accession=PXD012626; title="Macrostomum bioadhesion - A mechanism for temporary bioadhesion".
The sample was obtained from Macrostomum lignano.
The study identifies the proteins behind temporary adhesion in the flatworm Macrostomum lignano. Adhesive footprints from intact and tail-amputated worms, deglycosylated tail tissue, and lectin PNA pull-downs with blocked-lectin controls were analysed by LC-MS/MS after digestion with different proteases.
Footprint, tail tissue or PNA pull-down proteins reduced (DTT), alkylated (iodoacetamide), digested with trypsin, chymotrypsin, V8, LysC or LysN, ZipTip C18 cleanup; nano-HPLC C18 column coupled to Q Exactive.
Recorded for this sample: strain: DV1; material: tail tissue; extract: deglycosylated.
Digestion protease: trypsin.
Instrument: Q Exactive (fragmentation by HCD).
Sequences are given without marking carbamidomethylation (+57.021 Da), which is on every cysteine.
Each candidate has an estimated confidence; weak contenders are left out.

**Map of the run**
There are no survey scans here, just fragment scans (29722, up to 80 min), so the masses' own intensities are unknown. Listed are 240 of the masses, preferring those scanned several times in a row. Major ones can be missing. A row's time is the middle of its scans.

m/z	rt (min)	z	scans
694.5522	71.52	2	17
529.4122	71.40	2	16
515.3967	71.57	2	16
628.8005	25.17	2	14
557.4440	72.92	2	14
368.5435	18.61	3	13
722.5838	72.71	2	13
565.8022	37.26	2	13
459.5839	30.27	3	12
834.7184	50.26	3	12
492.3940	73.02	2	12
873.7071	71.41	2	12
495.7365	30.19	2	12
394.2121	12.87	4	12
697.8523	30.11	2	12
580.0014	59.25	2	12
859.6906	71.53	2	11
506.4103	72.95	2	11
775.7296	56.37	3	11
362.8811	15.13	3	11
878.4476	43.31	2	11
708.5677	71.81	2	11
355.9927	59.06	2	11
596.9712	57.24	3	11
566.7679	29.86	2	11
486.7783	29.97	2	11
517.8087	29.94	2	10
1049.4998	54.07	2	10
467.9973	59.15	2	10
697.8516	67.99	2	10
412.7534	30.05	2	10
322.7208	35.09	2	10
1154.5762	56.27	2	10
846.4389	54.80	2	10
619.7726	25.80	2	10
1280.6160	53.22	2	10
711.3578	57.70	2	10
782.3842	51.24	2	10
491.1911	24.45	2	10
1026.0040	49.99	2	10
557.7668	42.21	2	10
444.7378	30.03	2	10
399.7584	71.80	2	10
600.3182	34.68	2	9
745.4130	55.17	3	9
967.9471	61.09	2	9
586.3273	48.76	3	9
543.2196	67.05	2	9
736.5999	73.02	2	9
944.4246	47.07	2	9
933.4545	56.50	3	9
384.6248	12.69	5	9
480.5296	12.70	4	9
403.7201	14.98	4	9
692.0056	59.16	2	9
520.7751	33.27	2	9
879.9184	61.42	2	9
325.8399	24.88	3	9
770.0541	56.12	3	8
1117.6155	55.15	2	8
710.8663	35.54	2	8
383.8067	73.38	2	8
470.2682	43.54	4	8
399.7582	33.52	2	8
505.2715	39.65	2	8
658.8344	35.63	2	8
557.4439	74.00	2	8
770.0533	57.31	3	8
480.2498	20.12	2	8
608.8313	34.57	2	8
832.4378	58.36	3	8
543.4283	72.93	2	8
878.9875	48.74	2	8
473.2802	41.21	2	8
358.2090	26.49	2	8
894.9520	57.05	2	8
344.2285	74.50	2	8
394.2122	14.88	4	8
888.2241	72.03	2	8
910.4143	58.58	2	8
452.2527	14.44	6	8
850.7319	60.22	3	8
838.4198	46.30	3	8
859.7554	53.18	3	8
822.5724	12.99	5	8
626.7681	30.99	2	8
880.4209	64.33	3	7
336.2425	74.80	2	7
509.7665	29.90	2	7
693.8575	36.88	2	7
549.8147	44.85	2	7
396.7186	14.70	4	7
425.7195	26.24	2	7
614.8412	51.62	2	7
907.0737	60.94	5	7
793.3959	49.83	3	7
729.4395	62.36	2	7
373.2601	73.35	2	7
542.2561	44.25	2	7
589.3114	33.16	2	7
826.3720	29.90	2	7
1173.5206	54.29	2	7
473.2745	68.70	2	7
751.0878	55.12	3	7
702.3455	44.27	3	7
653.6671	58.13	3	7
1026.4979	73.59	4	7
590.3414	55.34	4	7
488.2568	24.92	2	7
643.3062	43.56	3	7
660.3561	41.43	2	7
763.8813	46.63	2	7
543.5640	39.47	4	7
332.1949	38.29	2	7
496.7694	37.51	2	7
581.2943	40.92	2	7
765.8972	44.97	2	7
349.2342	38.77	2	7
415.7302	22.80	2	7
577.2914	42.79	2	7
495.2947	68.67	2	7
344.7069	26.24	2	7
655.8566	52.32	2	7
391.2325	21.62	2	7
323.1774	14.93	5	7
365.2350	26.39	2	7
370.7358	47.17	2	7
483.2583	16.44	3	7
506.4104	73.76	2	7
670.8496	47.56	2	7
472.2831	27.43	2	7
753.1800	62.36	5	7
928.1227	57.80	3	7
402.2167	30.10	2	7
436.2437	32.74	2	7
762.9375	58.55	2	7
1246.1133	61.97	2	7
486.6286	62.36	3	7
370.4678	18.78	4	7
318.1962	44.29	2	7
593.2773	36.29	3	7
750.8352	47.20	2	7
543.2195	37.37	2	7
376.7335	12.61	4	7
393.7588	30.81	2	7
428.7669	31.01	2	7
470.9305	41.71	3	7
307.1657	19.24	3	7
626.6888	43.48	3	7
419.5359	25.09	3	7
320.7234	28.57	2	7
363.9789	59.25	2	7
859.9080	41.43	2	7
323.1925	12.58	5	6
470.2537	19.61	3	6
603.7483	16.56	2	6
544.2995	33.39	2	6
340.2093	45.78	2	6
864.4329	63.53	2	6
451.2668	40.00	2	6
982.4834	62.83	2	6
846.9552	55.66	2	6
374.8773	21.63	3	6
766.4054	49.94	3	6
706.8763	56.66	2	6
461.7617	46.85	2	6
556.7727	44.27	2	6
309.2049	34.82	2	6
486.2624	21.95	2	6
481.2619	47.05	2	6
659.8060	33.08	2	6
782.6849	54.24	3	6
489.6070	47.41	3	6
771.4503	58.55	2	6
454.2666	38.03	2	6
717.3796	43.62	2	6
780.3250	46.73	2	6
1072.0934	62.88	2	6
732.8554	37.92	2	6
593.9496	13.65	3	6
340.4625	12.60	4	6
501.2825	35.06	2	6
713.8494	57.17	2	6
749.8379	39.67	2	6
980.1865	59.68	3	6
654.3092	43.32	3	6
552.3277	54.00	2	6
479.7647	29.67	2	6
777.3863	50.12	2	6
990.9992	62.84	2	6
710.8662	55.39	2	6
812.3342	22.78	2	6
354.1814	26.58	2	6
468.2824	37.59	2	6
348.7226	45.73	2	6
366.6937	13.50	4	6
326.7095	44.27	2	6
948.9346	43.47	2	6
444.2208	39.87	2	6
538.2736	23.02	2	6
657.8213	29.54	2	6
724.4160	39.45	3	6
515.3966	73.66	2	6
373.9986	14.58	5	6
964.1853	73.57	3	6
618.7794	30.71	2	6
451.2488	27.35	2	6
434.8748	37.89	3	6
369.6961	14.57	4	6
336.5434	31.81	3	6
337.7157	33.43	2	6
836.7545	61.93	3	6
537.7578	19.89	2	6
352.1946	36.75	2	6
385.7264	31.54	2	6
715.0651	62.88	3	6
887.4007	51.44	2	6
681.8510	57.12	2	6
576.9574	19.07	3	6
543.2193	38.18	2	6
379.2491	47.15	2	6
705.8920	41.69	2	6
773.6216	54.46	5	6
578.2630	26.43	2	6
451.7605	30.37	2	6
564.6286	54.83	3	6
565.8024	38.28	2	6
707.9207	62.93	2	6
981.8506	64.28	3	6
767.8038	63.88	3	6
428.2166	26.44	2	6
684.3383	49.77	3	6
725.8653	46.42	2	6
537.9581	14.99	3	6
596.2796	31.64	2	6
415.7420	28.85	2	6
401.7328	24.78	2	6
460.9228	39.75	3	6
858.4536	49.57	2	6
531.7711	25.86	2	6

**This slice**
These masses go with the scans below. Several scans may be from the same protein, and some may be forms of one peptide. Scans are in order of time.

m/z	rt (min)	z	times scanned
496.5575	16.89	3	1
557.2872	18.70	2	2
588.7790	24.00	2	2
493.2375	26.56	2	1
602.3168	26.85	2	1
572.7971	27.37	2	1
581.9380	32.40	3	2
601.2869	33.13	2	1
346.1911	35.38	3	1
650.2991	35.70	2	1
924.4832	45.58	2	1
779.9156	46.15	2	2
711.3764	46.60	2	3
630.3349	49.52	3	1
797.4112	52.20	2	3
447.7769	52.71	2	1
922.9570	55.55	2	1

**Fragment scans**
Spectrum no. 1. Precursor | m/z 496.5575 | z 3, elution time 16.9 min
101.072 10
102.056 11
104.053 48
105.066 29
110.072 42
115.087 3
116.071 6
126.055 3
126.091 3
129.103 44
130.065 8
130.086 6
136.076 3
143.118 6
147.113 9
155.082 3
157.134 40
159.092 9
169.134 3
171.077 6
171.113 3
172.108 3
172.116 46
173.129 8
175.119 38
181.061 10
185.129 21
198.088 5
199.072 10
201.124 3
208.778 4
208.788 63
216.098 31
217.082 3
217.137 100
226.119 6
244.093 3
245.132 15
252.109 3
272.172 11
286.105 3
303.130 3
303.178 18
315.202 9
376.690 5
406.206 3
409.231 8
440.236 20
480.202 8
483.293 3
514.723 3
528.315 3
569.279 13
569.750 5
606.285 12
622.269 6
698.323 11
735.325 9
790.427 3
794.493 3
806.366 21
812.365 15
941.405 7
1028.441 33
Fragment assignments: 175.119 (y1), 303.178 (y2), 440.236 (y3), 569.279 (y4), 698.323 (y5), 812.365 (y6), 941.405 (y7), 1028.441 (y8), 514.723 (y8(2+)), 622.269 (y10(2+)), 245.132 (b2), 569.750 (y9-H2O(2+)), 217.137 (a2), 173.129 (int. LS-CO), 198.088 (int. SQ-H2O), 199.072 (int. SE-H2O), 201.124 (int. LS), 216.098 (int. SQ), 217.082 (int. SE), 244.093 (int. EN), 303.130 (int. SQS), 101.072 (Q immonium), 102.056 (E immonium), 104.053 (M immonium), 110.072 (H immonium)
Call: MLSQSENEEHQR (99%)

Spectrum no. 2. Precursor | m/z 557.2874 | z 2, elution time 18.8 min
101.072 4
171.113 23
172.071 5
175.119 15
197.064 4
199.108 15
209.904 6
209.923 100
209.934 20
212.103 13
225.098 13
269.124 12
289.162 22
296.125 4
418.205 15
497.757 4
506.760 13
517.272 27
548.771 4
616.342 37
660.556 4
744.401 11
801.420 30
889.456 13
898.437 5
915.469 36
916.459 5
Fragment assignments: 175.119 (y1), 289.162 (y2), 418.205 (y3), 517.272 (y4), 616.342 (y5), 744.401 (y6), 801.420 (y7), 915.469 (y8), 506.760 (y9(2+)), 199.108 (b2), 898.437 (y8-NH3), 497.757 (y9-H2O(2+)), 296.125 (b3-NH3), 171.113 (a2), 548.771 (parent-NH3(2+)), 172.071 (int. NG), 212.103 (int. PN), 269.124 (int. PNG), 101.072 (Q immonium)
Call: TPNGQVVENR (99%)

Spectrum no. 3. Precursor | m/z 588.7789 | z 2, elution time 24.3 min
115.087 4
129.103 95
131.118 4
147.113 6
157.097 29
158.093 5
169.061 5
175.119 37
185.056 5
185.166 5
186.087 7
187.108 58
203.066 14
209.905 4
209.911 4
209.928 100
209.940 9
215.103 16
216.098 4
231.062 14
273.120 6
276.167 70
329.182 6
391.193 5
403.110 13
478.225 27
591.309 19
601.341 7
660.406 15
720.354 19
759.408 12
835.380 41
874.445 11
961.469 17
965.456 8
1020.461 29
Fragment assignments: 175.119 (y1), 276.167 (y2), 391.193 (y3), 478.225 (y4), 591.309 (y5), 720.354 (y6), 835.380 (y7), 1020.461 (y9), 157.097 (b2), 158.093 (y1-NH3), 129.103 (a2), 185.056 (int. SD-H2O), 186.087 (int. GQ), 203.066 (int. SD)
Call: GVGQDELSDTR (99%)

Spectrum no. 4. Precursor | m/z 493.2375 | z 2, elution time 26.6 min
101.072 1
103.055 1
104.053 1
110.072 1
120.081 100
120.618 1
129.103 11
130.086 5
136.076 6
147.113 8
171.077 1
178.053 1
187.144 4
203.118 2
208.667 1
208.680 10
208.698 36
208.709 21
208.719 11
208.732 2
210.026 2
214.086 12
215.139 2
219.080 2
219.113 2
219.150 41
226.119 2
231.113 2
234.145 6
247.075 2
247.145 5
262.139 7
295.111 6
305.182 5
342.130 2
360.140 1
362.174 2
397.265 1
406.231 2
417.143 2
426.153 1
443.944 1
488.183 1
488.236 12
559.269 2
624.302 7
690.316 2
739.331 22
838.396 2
Fragment assignments: 147.113 (y1), 234.145 (y2), 305.182 (y3), 406.231 (y4), 624.302 (y6), 739.331 (y7), 838.396 (y8), 247.145 (b2), 362.174 (b3), 129.103 (y1-H2O), 130.086 (y1-NH3), 219.150 (a2), 219.080 (int. MS), 247.075 (int. DM), 104.053 (M immonium), 120.081 (F immonium)
Call: FVDMSTASK (99%)

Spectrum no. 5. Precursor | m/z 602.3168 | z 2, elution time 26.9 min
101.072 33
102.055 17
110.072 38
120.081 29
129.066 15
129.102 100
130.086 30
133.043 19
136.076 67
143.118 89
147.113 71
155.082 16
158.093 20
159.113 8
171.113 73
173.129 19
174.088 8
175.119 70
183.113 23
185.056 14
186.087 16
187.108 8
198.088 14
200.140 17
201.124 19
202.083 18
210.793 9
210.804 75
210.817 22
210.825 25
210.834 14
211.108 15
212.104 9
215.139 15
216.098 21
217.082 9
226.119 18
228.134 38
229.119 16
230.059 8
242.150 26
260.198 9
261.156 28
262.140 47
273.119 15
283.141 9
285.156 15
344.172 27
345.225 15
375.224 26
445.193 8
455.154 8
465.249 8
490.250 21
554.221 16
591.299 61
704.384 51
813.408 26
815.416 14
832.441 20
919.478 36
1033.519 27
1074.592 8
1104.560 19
Fragment assignments: 147.113 (y1), 262.140 (y2), 375.224 (y3), 490.250 (y4), 591.299 (y5), 704.384 (y6), 832.441 (y7), 919.478 (y8), 1033.519 (y9), 1104.560 (y10), 171.113 (b2), 285.156 (b3), 129.102 (y1-H2O), 130.086 (y1-NH3), 815.416 (y7-NH3), 143.118 (a2), 273.119 (int. ANS), 445.193 (int. TDID), 101.072 (Q immonium)
Call: VANSQITDIDK (99%)

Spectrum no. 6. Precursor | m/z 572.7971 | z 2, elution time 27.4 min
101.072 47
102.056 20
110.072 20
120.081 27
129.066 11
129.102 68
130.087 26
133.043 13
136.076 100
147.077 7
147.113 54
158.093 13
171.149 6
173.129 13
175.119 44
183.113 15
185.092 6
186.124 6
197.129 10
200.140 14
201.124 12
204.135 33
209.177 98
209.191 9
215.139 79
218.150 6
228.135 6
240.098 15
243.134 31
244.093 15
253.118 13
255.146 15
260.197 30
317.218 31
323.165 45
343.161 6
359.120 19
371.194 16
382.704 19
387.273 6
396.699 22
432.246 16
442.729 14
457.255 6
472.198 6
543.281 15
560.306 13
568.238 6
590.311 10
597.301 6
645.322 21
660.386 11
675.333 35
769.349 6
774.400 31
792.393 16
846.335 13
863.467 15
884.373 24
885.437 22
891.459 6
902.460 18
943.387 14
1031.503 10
Fragment assignments: 147.113 (y1), 204.135 (y2), 317.218 (y3), 432.246 (y4), 560.306 (y5), 675.333 (y6), 774.400 (y7), 902.460 (y8), 1031.503 (y9), 243.134 (b2), 371.194 (b3), 129.102 (y1-H2O), 130.087 (y1-NH3), 186.124 (y2-H2O), 543.281 (y5-NH3), 885.437 (y8-NH3), 442.729 (y8-H2O(2+)), 215.139 (a2), 343.161 (int. QVD), 359.120 (int. DQD), 101.072 (Q immonium), 102.056 (E immonium)
Call: LEQVDQDLGK (99%)

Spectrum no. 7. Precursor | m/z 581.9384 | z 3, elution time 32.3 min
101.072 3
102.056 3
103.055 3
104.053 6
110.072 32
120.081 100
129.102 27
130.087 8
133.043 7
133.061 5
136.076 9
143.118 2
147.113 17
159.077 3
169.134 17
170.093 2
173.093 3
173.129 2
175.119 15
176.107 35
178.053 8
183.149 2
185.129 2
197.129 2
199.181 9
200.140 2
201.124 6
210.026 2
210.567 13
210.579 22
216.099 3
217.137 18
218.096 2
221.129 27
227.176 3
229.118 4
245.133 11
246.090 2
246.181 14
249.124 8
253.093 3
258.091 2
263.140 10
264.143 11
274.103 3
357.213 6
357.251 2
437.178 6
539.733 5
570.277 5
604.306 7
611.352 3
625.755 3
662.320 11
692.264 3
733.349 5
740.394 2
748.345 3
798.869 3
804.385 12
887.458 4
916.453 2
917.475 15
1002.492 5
Fragment assignments: 147.113 (y1), 246.181 (y2), 611.352 (y5), 740.394 (y6), 887.458 (y7), 1002.492 (y8), 570.277 (y9(2+)), 662.320 (y11(2+)), 748.345 (y13(2+)), 798.869 (y14(2+)), 249.124 (b2), 129.102 (y1-H2O), 130.087 (y1-NH3), 357.213 (y3-H2O), 221.129 (a2), 159.077 (int. TG), 201.124 (int. VE-CO), 229.118 (int. VE), 253.093 (int. HD), 274.103 (int. TGD), 437.178 (int. DPSH), 102.056 (E immonium), 110.072 (H immonium), 120.081 (F immonium)
Call: FTGDPSHDFEHVEVK (99%)

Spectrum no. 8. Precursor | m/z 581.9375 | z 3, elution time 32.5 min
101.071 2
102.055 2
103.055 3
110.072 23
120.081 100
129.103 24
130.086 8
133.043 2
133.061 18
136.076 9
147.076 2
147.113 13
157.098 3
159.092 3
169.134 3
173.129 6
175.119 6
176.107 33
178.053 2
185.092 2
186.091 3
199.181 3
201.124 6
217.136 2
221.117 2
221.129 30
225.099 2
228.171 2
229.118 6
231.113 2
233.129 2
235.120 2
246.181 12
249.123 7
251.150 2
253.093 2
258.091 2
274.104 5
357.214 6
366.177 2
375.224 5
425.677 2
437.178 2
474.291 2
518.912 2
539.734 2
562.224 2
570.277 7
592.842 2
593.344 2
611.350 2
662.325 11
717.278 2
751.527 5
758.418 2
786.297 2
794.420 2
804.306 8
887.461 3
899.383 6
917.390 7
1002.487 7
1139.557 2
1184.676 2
The same precursor as scan 7 and at about the same time. Shared peaks include that scan's b2, y1, y2, y5, y7, y8, y9(2+) and y11(2+).
Fragment assignments: 147.113 (y1), 246.181 (y2), 375.224 (y3), 474.291 (y4), 611.350 (y5), 887.461 (y7), 1002.487 (y8), 1139.557 (y9), 570.277 (y9(2+)), 662.325 (y11(2+)), 249.123 (b2), 129.103 (y1-H2O), 130.086 (y1-NH3), 228.171 (y2-H2O), 357.214 (y3-H2O), 593.344 (y5-H2O), 231.113 (b2-H2O), 221.129 (a2), 157.098 (int. PS-CO), 185.092 (int. PS), 201.124 (int. VE-CO), 225.099 (int. SH), 229.118 (int. VE), 253.093 (int. HD), 274.104 (int. TGD), 366.177 (int. EHV), 437.178 (int. DPSH), 102.055 (E immonium), 110.072 (H immonium), 120.081 (F immonium)
Call: FTGDPSHDFEHVEVK (99%)

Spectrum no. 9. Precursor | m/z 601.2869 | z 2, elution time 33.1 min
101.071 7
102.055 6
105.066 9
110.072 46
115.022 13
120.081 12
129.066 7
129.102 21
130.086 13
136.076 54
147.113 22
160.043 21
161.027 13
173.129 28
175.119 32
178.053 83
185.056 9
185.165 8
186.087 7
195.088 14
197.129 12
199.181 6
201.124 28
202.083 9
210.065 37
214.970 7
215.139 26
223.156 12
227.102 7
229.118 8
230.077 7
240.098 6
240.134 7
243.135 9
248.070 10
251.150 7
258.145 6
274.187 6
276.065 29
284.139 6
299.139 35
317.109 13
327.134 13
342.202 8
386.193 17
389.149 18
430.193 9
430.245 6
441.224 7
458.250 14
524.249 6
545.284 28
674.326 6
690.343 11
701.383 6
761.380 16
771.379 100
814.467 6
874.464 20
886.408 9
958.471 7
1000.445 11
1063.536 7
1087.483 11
Fragment assignments: 175.119 (y1), 458.250 (y3), 545.284 (y4), 674.326 (y5), 771.379 (y6), 386.193 (y6(2+)), 886.408 (y7), 1000.445 (y8), 1087.483 (y9), 201.124 (b2), 430.193 (b4), 441.224 (y3-NH3), 173.129 (a2), 317.109 (int. SND), 102.055 (E immonium)
Call: LSNDPESPWR as its M+1 isotope (99%)

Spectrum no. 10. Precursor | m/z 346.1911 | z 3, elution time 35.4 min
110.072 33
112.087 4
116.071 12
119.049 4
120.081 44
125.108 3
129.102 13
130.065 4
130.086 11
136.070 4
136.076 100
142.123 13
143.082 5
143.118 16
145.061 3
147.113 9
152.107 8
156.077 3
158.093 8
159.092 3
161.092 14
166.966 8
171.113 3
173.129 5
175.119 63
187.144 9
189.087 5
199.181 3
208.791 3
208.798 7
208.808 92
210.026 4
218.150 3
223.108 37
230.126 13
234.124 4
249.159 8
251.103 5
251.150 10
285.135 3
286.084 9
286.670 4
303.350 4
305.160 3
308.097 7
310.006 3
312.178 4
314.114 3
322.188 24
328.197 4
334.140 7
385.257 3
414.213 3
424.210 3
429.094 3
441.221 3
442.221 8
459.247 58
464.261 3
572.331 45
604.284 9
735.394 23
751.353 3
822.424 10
Fragment assignments: 175.119 (y1), 322.188 (y2), 459.247 (y3), 230.126 (y3(2+)), 572.331 (y4), 286.670 (y4(2+)), 735.394 (y5), 822.424 (y6), 158.093 (y1-NH3), 305.160 (y2-NH3), 442.221 (y3-NH3), 187.144 (a2), 161.092 (int. TS-CO), 189.087 (int. TS), 223.108 (int. SY-CO), 251.103 (int. SY), 251.150 (int. LH), 285.135 (int. HF), 414.213 (int. YLH), 110.072 (H immonium), 112.087 (R-NH3 immonium), 120.081 (F immonium), 136.076 (Y immonium)
Call: LTSYLHFR (99%)

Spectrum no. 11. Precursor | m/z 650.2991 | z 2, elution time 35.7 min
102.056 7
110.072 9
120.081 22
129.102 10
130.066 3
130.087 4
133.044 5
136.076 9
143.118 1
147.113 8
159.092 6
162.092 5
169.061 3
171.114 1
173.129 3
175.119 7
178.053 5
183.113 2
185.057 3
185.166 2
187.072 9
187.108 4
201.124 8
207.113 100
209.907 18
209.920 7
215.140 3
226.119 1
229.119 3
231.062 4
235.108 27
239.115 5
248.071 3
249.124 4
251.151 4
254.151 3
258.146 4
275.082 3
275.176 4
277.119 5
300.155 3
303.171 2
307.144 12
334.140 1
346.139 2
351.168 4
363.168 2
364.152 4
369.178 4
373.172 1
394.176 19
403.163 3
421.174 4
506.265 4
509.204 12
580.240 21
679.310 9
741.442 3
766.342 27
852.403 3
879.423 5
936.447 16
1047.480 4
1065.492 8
Fragment assignments: 147.113 (y1), 307.144 (y2), 394.176 (y3), 509.204 (y4), 580.240 (y5), 679.310 (y6), 766.342 (y7), 879.423 (y8), 936.447 (y9), 1065.492 (y10), 235.108 (b2), 364.152 (b3), 421.174 (b4), 129.102 (y1-H2O), 130.087 (y1-NH3), 1047.480 (y10-H2O), 346.139 (b3-H2O), 403.163 (b4-H2O), 207.113 (a2), 143.118 (int. GL-CO), 169.061 (int. EG-H2O), 171.114 (int. GL), 173.129 (int. LS-CO), 183.113 (int. LS-H2O), 187.072 (int. EG), 187.108 (int. SV), 201.124 (int. LS), 248.071 (int. SC), 249.124 (int. FE-CO), 258.146 (int. GLS), 277.119 (int. FE), 300.155 (int. EGL), 334.140 (int. FEG), 373.172 (int. SVAD), 102.056 (E immonium), 120.081 (F immonium), 133.044 (C(cam) immonium)
Call: SFEGLSVADSCK (99%)

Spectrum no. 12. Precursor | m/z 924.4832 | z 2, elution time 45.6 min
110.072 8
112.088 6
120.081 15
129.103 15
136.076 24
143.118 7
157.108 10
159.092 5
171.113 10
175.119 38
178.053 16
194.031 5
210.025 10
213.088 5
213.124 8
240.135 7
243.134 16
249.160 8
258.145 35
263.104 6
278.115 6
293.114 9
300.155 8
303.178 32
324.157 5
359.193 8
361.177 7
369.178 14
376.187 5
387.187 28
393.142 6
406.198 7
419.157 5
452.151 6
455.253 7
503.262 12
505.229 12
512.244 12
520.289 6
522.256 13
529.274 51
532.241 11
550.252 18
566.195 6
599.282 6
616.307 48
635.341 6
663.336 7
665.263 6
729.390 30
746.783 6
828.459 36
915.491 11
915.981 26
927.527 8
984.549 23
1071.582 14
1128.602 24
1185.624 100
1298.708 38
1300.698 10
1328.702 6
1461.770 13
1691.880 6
Fragment assignments: 175.119 (y1), 303.178 (y2), 529.274 (y4), 616.307 (y5), 729.390 (y6), 828.459 (y7), 927.527 (y8), 984.549 (y9), 1071.582 (y10), 1128.602 (y11), 1185.624 (y12), 1298.708 (y13), 1461.770 (y14), 258.145 (b3), 387.187 (b4), 550.252 (b5), 663.336 (b6), 157.108 (y1-H2O), 512.244 (y4-NH3), 599.282 (y5-NH3), 240.135 (b3-H2O), 369.178 (b4-H2O), 532.241 (b5-H2O), 359.193 (a4), 522.256 (a5), 635.341 (a6), 143.118 (int. GL-CO), 171.113 (int. GL), 243.134 (int. LE), 293.114 (int. EY), 300.155 (int. GLE), 406.198 (int. LEY), 112.088 (R-NH3 immonium), 136.076 (Y immonium)
Call: SGLEYLGGSGVVLSPEQR (99%)

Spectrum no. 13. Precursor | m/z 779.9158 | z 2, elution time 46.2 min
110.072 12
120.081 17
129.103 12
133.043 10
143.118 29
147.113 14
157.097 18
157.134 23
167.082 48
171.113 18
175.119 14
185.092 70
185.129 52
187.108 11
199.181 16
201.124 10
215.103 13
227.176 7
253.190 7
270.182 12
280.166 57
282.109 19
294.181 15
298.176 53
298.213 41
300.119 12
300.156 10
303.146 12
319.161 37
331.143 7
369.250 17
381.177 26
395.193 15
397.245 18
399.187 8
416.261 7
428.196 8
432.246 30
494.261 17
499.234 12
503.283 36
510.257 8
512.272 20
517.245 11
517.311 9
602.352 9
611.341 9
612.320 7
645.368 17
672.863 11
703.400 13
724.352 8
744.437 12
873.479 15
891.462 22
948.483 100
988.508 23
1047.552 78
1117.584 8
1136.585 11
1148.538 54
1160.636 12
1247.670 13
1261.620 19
Fragment assignments: 147.113 (y1), 319.161 (y3), 432.246 (y4), 503.283 (y5), 602.352 (y6), 703.400 (y7), 891.462 (y9), 948.483 (y10), 1047.552 (y11), 1160.636 (y12), 1247.670 (y13), 672.863 (y14(2+)), 215.103 (b2), 399.187 (b4), 512.272 (b5), 611.341 (b6), 129.103 (y1-H2O), 381.177 (b4-H2O), 494.261 (b5-H2O), 187.108 (a2), 270.182 (int. IVG), 280.166 (int. PSI-H2O), 282.109 (int. DPS-H2O), 298.176 (int. PSI), 300.119 (int. DPS), 397.245 (int. PSIV)
Call: VDPSIVGGMTVAIGDK (99%)

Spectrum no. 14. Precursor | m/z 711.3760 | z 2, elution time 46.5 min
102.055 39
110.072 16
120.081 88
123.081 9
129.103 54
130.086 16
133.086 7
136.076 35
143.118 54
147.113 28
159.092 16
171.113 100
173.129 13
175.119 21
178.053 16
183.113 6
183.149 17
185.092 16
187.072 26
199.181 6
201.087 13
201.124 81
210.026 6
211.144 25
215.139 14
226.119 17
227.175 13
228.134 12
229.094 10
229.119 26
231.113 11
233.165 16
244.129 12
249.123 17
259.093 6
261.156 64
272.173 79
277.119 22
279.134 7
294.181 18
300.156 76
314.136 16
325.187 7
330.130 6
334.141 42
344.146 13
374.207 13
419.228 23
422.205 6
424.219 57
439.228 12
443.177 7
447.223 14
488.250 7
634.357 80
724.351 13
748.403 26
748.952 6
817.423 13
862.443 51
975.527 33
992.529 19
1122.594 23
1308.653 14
Fragment assignments: 147.113 (y1), 261.156 (y2), 424.219 (y3), 634.357 (y5), 748.403 (y6), 862.443 (y7), 975.527 (y8), 1122.594 (y9), 1308.653 (y11), 171.113 (b2), 300.156 (b3), 447.223 (b4), 129.103 (y1-H2O), 130.086 (y1-NH3), 244.129 (y2-NH3), 143.118 (a2), 419.228 (a4), 183.149 (int. PL-CO), 187.072 (int. GE), 211.144 (int. PL), 228.134 (int. LN), 229.094 (int. NN), 249.123 (int. EF-CO), 277.119 (int. EF), 325.187 (int. NPL), 334.141 (int. GEF), 374.207 (int. PLY), 439.228 (int. LNNP), 488.250 (int. NPLY), 102.055 (E immonium), 120.081 (F immonium), 136.076 (Y immonium)
Call: LGEFLNNPLYNK (99%)

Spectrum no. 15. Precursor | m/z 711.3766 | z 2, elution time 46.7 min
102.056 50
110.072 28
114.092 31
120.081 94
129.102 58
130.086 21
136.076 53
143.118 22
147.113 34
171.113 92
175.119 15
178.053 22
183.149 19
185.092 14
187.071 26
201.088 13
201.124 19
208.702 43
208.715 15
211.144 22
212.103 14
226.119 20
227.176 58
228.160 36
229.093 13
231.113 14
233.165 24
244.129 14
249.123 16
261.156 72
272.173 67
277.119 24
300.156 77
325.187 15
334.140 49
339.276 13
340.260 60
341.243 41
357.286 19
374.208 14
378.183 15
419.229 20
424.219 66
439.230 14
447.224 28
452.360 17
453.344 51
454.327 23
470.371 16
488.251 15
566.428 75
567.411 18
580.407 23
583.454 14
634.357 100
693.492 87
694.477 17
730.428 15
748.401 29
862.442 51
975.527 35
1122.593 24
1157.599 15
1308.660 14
The same precursor as scan 14 and at about the same time. Recurring here: that scan's y2, y3, y5, y6, y7, y8, y9 and y11.
Fragment assignments: 147.113 (y1), 261.156 (y2), 424.219 (y3), 634.357 (y5), 748.401 (y6), 862.442 (y7), 975.527 (y8), 1122.593 (y9), 1308.660 (y11), 171.113 (b2), 300.156 (b3), 447.224 (b4), 129.102 (y1-H2O), 130.086 (y1-NH3), 244.129 (y2-NH3), 143.118 (a2), 419.229 (a4), 325.187 (int. NPL), 334.140 (int. GEF), 374.208 (int. PLY), 439.230 (int. LNNP), 488.251 (int. NPLY), 102.056 (E immonium), 120.081 (F immonium), 136.076 (Y immonium)
Call: LGEFLNNPLYNK (99%)

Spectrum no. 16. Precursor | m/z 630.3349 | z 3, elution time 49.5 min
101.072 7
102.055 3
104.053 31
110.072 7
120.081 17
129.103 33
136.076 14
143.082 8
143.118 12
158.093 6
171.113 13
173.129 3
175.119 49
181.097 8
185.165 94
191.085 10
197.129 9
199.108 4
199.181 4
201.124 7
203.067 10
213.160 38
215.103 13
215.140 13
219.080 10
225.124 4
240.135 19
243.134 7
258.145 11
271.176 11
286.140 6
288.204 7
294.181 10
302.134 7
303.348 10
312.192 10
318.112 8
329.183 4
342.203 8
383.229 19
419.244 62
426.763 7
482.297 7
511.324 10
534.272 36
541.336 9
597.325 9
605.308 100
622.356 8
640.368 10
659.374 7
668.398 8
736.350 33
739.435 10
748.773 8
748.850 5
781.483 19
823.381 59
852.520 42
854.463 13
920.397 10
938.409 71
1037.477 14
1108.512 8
Fragment assignments: 175.119 (y1), 288.204 (y2), 419.244 (y3), 534.272 (y4), 605.308 (y5), 736.350 (y6), 823.381 (y7), 938.409 (y8), 1037.477 (y9), 1108.512 (y10), 213.160 (b2), 342.203 (b3), 668.398 (b6), 781.483 (b7), 852.520 (b8), 426.763 (b8(2+)), 158.093 (y1-NH3), 271.176 (y2-NH3), 920.397 (y8-H2O), 185.165 (a2), 143.118 (int. AV-CO), 171.113 (int. AV), 181.097 (int. PT-H2O), 191.085 (int. SM-CO), 197.129 (int. TL-H2O), 199.108 (int. PT), 203.067 (int. DS), 215.103 (int. VD), 215.140 (int. TL), 219.080 (int. SM), 240.135 (int. EK-H2O), 258.145 (int. EK), 286.140 (int. AVD), 294.181 (int. PTL-H2O), 302.134 (int. VDS), 312.192 (int. PTL), 318.112 (int. MAD), 383.229 (int. PTLA), 482.297 (int. PTLAV), 597.325 (int. PTLAVD), 102.055 (E immonium), 104.053 (M immonium)
Call: LVEKPTLAVDSMADMLR (99%)

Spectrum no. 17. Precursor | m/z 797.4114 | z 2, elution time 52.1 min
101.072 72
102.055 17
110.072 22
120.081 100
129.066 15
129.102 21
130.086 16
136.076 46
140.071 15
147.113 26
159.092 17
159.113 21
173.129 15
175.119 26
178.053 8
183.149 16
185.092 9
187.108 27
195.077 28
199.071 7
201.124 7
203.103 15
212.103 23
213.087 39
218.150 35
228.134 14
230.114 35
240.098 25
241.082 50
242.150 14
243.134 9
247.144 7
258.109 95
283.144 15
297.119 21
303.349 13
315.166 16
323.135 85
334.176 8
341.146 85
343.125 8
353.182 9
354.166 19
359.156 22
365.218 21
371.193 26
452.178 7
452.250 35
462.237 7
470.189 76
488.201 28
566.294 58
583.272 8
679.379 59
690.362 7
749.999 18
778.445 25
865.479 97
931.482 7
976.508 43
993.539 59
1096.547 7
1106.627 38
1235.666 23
Fragment assignments: 147.113 (y1), 218.150 (y2), 365.218 (y3), 452.250 (y4), 566.294 (y5), 679.379 (y6), 778.445 (y7), 865.479 (y8), 993.539 (y9), 1106.627 (y10), 1235.666 (y11), 359.156 (b3), 488.201 (b4), 129.102 (y1-H2O), 130.086 (y1-NH3), 201.124 (y2-NH3), 976.508 (y9-NH3), 213.087 (b2-H2O), 341.146 (b3-H2O), 470.189 (b4-H2O), 583.272 (b5-H2O), 102.055 (a1), 203.103 (a2), 159.113 (int. SV-CO), 187.108 (int. SV), 212.103 (int. TQ-H2O), 228.134 (int. LN), 230.114 (int. TQ), 240.098 (int. QE-H2O), 242.150 (int. LQ), 243.134 (int. EL), 258.109 (int. QE), 315.166 (int. QSV), 353.182 (int. QEL-H2O), 371.193 (int. QEL), 462.237 (int. LNSF), 101.072 (Q immonium), 120.081 (F immonium)
Call: ETQELQSVLNSFAK (95%)

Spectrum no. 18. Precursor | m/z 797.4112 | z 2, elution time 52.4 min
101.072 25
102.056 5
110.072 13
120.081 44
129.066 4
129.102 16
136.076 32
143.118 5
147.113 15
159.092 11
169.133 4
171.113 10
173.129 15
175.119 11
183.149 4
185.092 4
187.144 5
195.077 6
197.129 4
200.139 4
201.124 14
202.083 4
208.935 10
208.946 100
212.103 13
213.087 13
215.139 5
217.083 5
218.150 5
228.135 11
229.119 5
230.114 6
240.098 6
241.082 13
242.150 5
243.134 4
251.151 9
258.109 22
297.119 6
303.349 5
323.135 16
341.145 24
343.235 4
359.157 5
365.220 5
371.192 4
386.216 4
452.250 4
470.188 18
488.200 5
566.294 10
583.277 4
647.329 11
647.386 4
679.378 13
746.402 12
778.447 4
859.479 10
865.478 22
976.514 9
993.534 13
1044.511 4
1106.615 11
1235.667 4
The same precursor as scan 17 and at about the same time. Shared peaks include scan 17's y4, y5, y6, y7, y8, y9, y10 and y11.
Fragment assignments: 147.113 (y1), 218.150 (y2), 365.220 (y3), 452.250 (y4), 566.294 (y5), 679.378 (y6), 778.447 (y7), 865.478 (y8), 993.534 (y9), 1106.615 (y10), 1235.667 (y11), 359.157 (b3), 488.200 (b4), 129.102 (y1-H2O), 200.139 (y2-H2O), 201.124 (y2-NH3), 976.514 (y9-NH3), 213.087 (b2-H2O), 341.145 (b3-H2O), 470.188 (b4-H2O), 583.277 (b5-H2O), 102.056 (a1), 371.192 (int. QEL), 101.072 (Q immonium), 120.081 (F immonium)
Call: ETQELQSVLNSFAK (95%)

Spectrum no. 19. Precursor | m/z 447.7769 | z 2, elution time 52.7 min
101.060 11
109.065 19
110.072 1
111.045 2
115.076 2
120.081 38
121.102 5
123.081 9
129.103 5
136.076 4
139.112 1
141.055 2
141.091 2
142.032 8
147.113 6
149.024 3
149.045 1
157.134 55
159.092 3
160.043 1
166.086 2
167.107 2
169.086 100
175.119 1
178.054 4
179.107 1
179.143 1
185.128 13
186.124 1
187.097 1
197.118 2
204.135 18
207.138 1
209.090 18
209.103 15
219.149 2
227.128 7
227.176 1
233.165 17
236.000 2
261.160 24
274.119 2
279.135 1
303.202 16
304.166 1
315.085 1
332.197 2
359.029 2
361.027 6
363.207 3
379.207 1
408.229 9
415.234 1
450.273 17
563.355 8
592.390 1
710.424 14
Fragment assignments: 147.113 (y1), 204.135 (y2), 303.202 (y3), 450.273 (y4), 563.355 (y5), 710.424 (y6), 185.128 (b2), 332.197 (b3), 129.103 (y1-H2O), 186.124 (y2-H2O), 157.134 (a2), 304.166 (int. FVG), 408.229 (int. FLF), 120.081 (F immonium)
Call: ALFLFVGK (99%)

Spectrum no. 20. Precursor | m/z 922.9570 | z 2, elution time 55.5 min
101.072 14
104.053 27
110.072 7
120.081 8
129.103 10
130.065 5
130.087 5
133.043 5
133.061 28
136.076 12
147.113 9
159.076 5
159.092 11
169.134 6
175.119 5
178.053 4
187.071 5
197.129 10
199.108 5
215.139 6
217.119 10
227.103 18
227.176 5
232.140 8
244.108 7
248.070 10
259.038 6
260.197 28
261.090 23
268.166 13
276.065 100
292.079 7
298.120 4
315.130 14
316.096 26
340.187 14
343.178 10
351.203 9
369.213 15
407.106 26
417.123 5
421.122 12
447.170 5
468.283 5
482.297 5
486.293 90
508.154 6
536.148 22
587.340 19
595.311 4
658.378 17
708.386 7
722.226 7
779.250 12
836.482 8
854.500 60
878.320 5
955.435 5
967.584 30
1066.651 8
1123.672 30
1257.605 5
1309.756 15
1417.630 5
Fragment assignments: 147.113 (y1), 260.197 (y2), 486.293 (y4), 587.340 (y5), 658.378 (y6), 854.500 (y8), 967.584 (y9), 1066.651 (y10), 1123.672 (y11), 1309.756 (y12), 276.065 (b2), 407.106 (b3), 536.148 (b4), 722.226 (b5), 779.250 (b6), 878.320 (b7), 129.103 (y1-H2O), 130.087 (y1-NH3), 468.283 (y4-H2O), 836.482 (y8-H2O), 248.070 (a2), 508.154 (a4), 169.134 (int. PV-CO), 197.129 (int. PV), 199.108 (int. TP), 227.103 (int. PE), 244.108 (int. WG), 261.090 (int. ME), 268.166 (int. PVA), 292.079 (int. CM), 340.187 (int. PEI), 343.178 (int. WGV), 369.213 (int. PVAT), 421.122 (int. CME), 447.170 (int. MEW), 595.311 (int. PVATPE), 104.053 (M immonium), 133.043 (C(cam) immonium), 159.092 (W immonium)
Call: DCMEWGVLPVATPEIK (90%)

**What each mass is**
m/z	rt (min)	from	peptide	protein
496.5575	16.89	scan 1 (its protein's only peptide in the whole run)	MLSQSENEEHQR	Uncharacterized protein (A0A267GXK0) (rests on one peptide)
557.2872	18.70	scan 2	TPNGQVVENR	Radial spoke head protein 9 homolog (A0A267DYK0)
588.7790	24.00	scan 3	GVGQDELSDTR	Radial spoke head protein 9 homolog (A0A267DYK0)
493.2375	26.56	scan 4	FVDMSTASK	Oligomycin sensitivity conferral protein (A0A1I8H9R3)
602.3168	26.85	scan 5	VANSQITDIDK	Gamma-aminobutyric acid receptor-associated protein-like 2 (A0A1I8H7K6)
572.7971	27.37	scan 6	LEQVDQDLGK	Oligomycin sensitivity conferral protein (A0A1I8H9R3)
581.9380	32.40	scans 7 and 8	FTGDPSHDFEHVEVK	Radial spoke head protein 9 homolog (A0A267DYK0)
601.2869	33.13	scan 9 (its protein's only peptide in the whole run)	LSNDPESPWR as its M+1 isotope	long-chain-fatty-acid--CoA ligase (A0A267GRF3) (rests on one peptide)
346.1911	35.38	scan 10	LTSYLHFR	Radial spoke head protein 9 homolog (A0A267DYK0)
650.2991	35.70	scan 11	SFEGLSVADSCK	Radial spoke head protein 9 homolog (A0A267DYK0)
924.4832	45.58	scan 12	SGLEYLGGSGVVLSPEQR	Radial spoke head protein 9 homolog (A0A267DYK0)
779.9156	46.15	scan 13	VDPSIVGGMTVAIGDK	Oligomycin sensitivity conferral protein (A0A1I8H9R3)
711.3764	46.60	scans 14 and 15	LGEFLNNPLYNK	Oligomycin sensitivity conferral protein (A0A1I8H9R3)
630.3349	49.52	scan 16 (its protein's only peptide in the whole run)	LVEKPTLAVDSMADMLR	long-chain-fatty-acid--CoA ligase (A0A267GRF3) (rests on one peptide)
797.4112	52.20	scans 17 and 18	ETQELQSVLNSFAK	Oligomycin sensitivity conferral protein (A0A1I8H9R3)
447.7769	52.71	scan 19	ALFLFVGK	Gamma-aminobutyric acid receptor-associated protein-like 2 (A0A1I8H7K6)
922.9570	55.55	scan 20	DCMEWGVLPVATPEIK	Radial spoke head protein 9 homolog (A0A267DYK0)

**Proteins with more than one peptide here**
- Scans 2, 3, 7, 8, 10, 11, 12 and 20: 7 peptides of Radial spoke head protein 9 homolog (BOX15_Mlig004717g1, A0A267DYK0). These scans cover residues 14-31, 68-78, 84-99, 109-123 and 169-198 of its 283 residues.
- Scans 4, 6, 13, 14, 15, 17 and 18: 5 peptides of Oligomycin sensitivity conferral protein (A0A1I8H9R3). These scans cover residues 1288-1297, 1308-1319, 1387-1400 and 1411-1435 of its 2684 residues.
- Scans 5 and 19: 2 peptides of Gamma-aminobutyric acid receptor-associated protein-like 2 (A0A1I8H7K6). These scans cover residues 36-46 and 75-82 of its 117 residues.
- Scans 9 and 16: 2 peptides of long-chain-fatty-acid--CoA ligase (BOX15_Mlig030308g1, A0A267GRF3). These scans cover residues 44-53 and 61-77 of its 722 residues.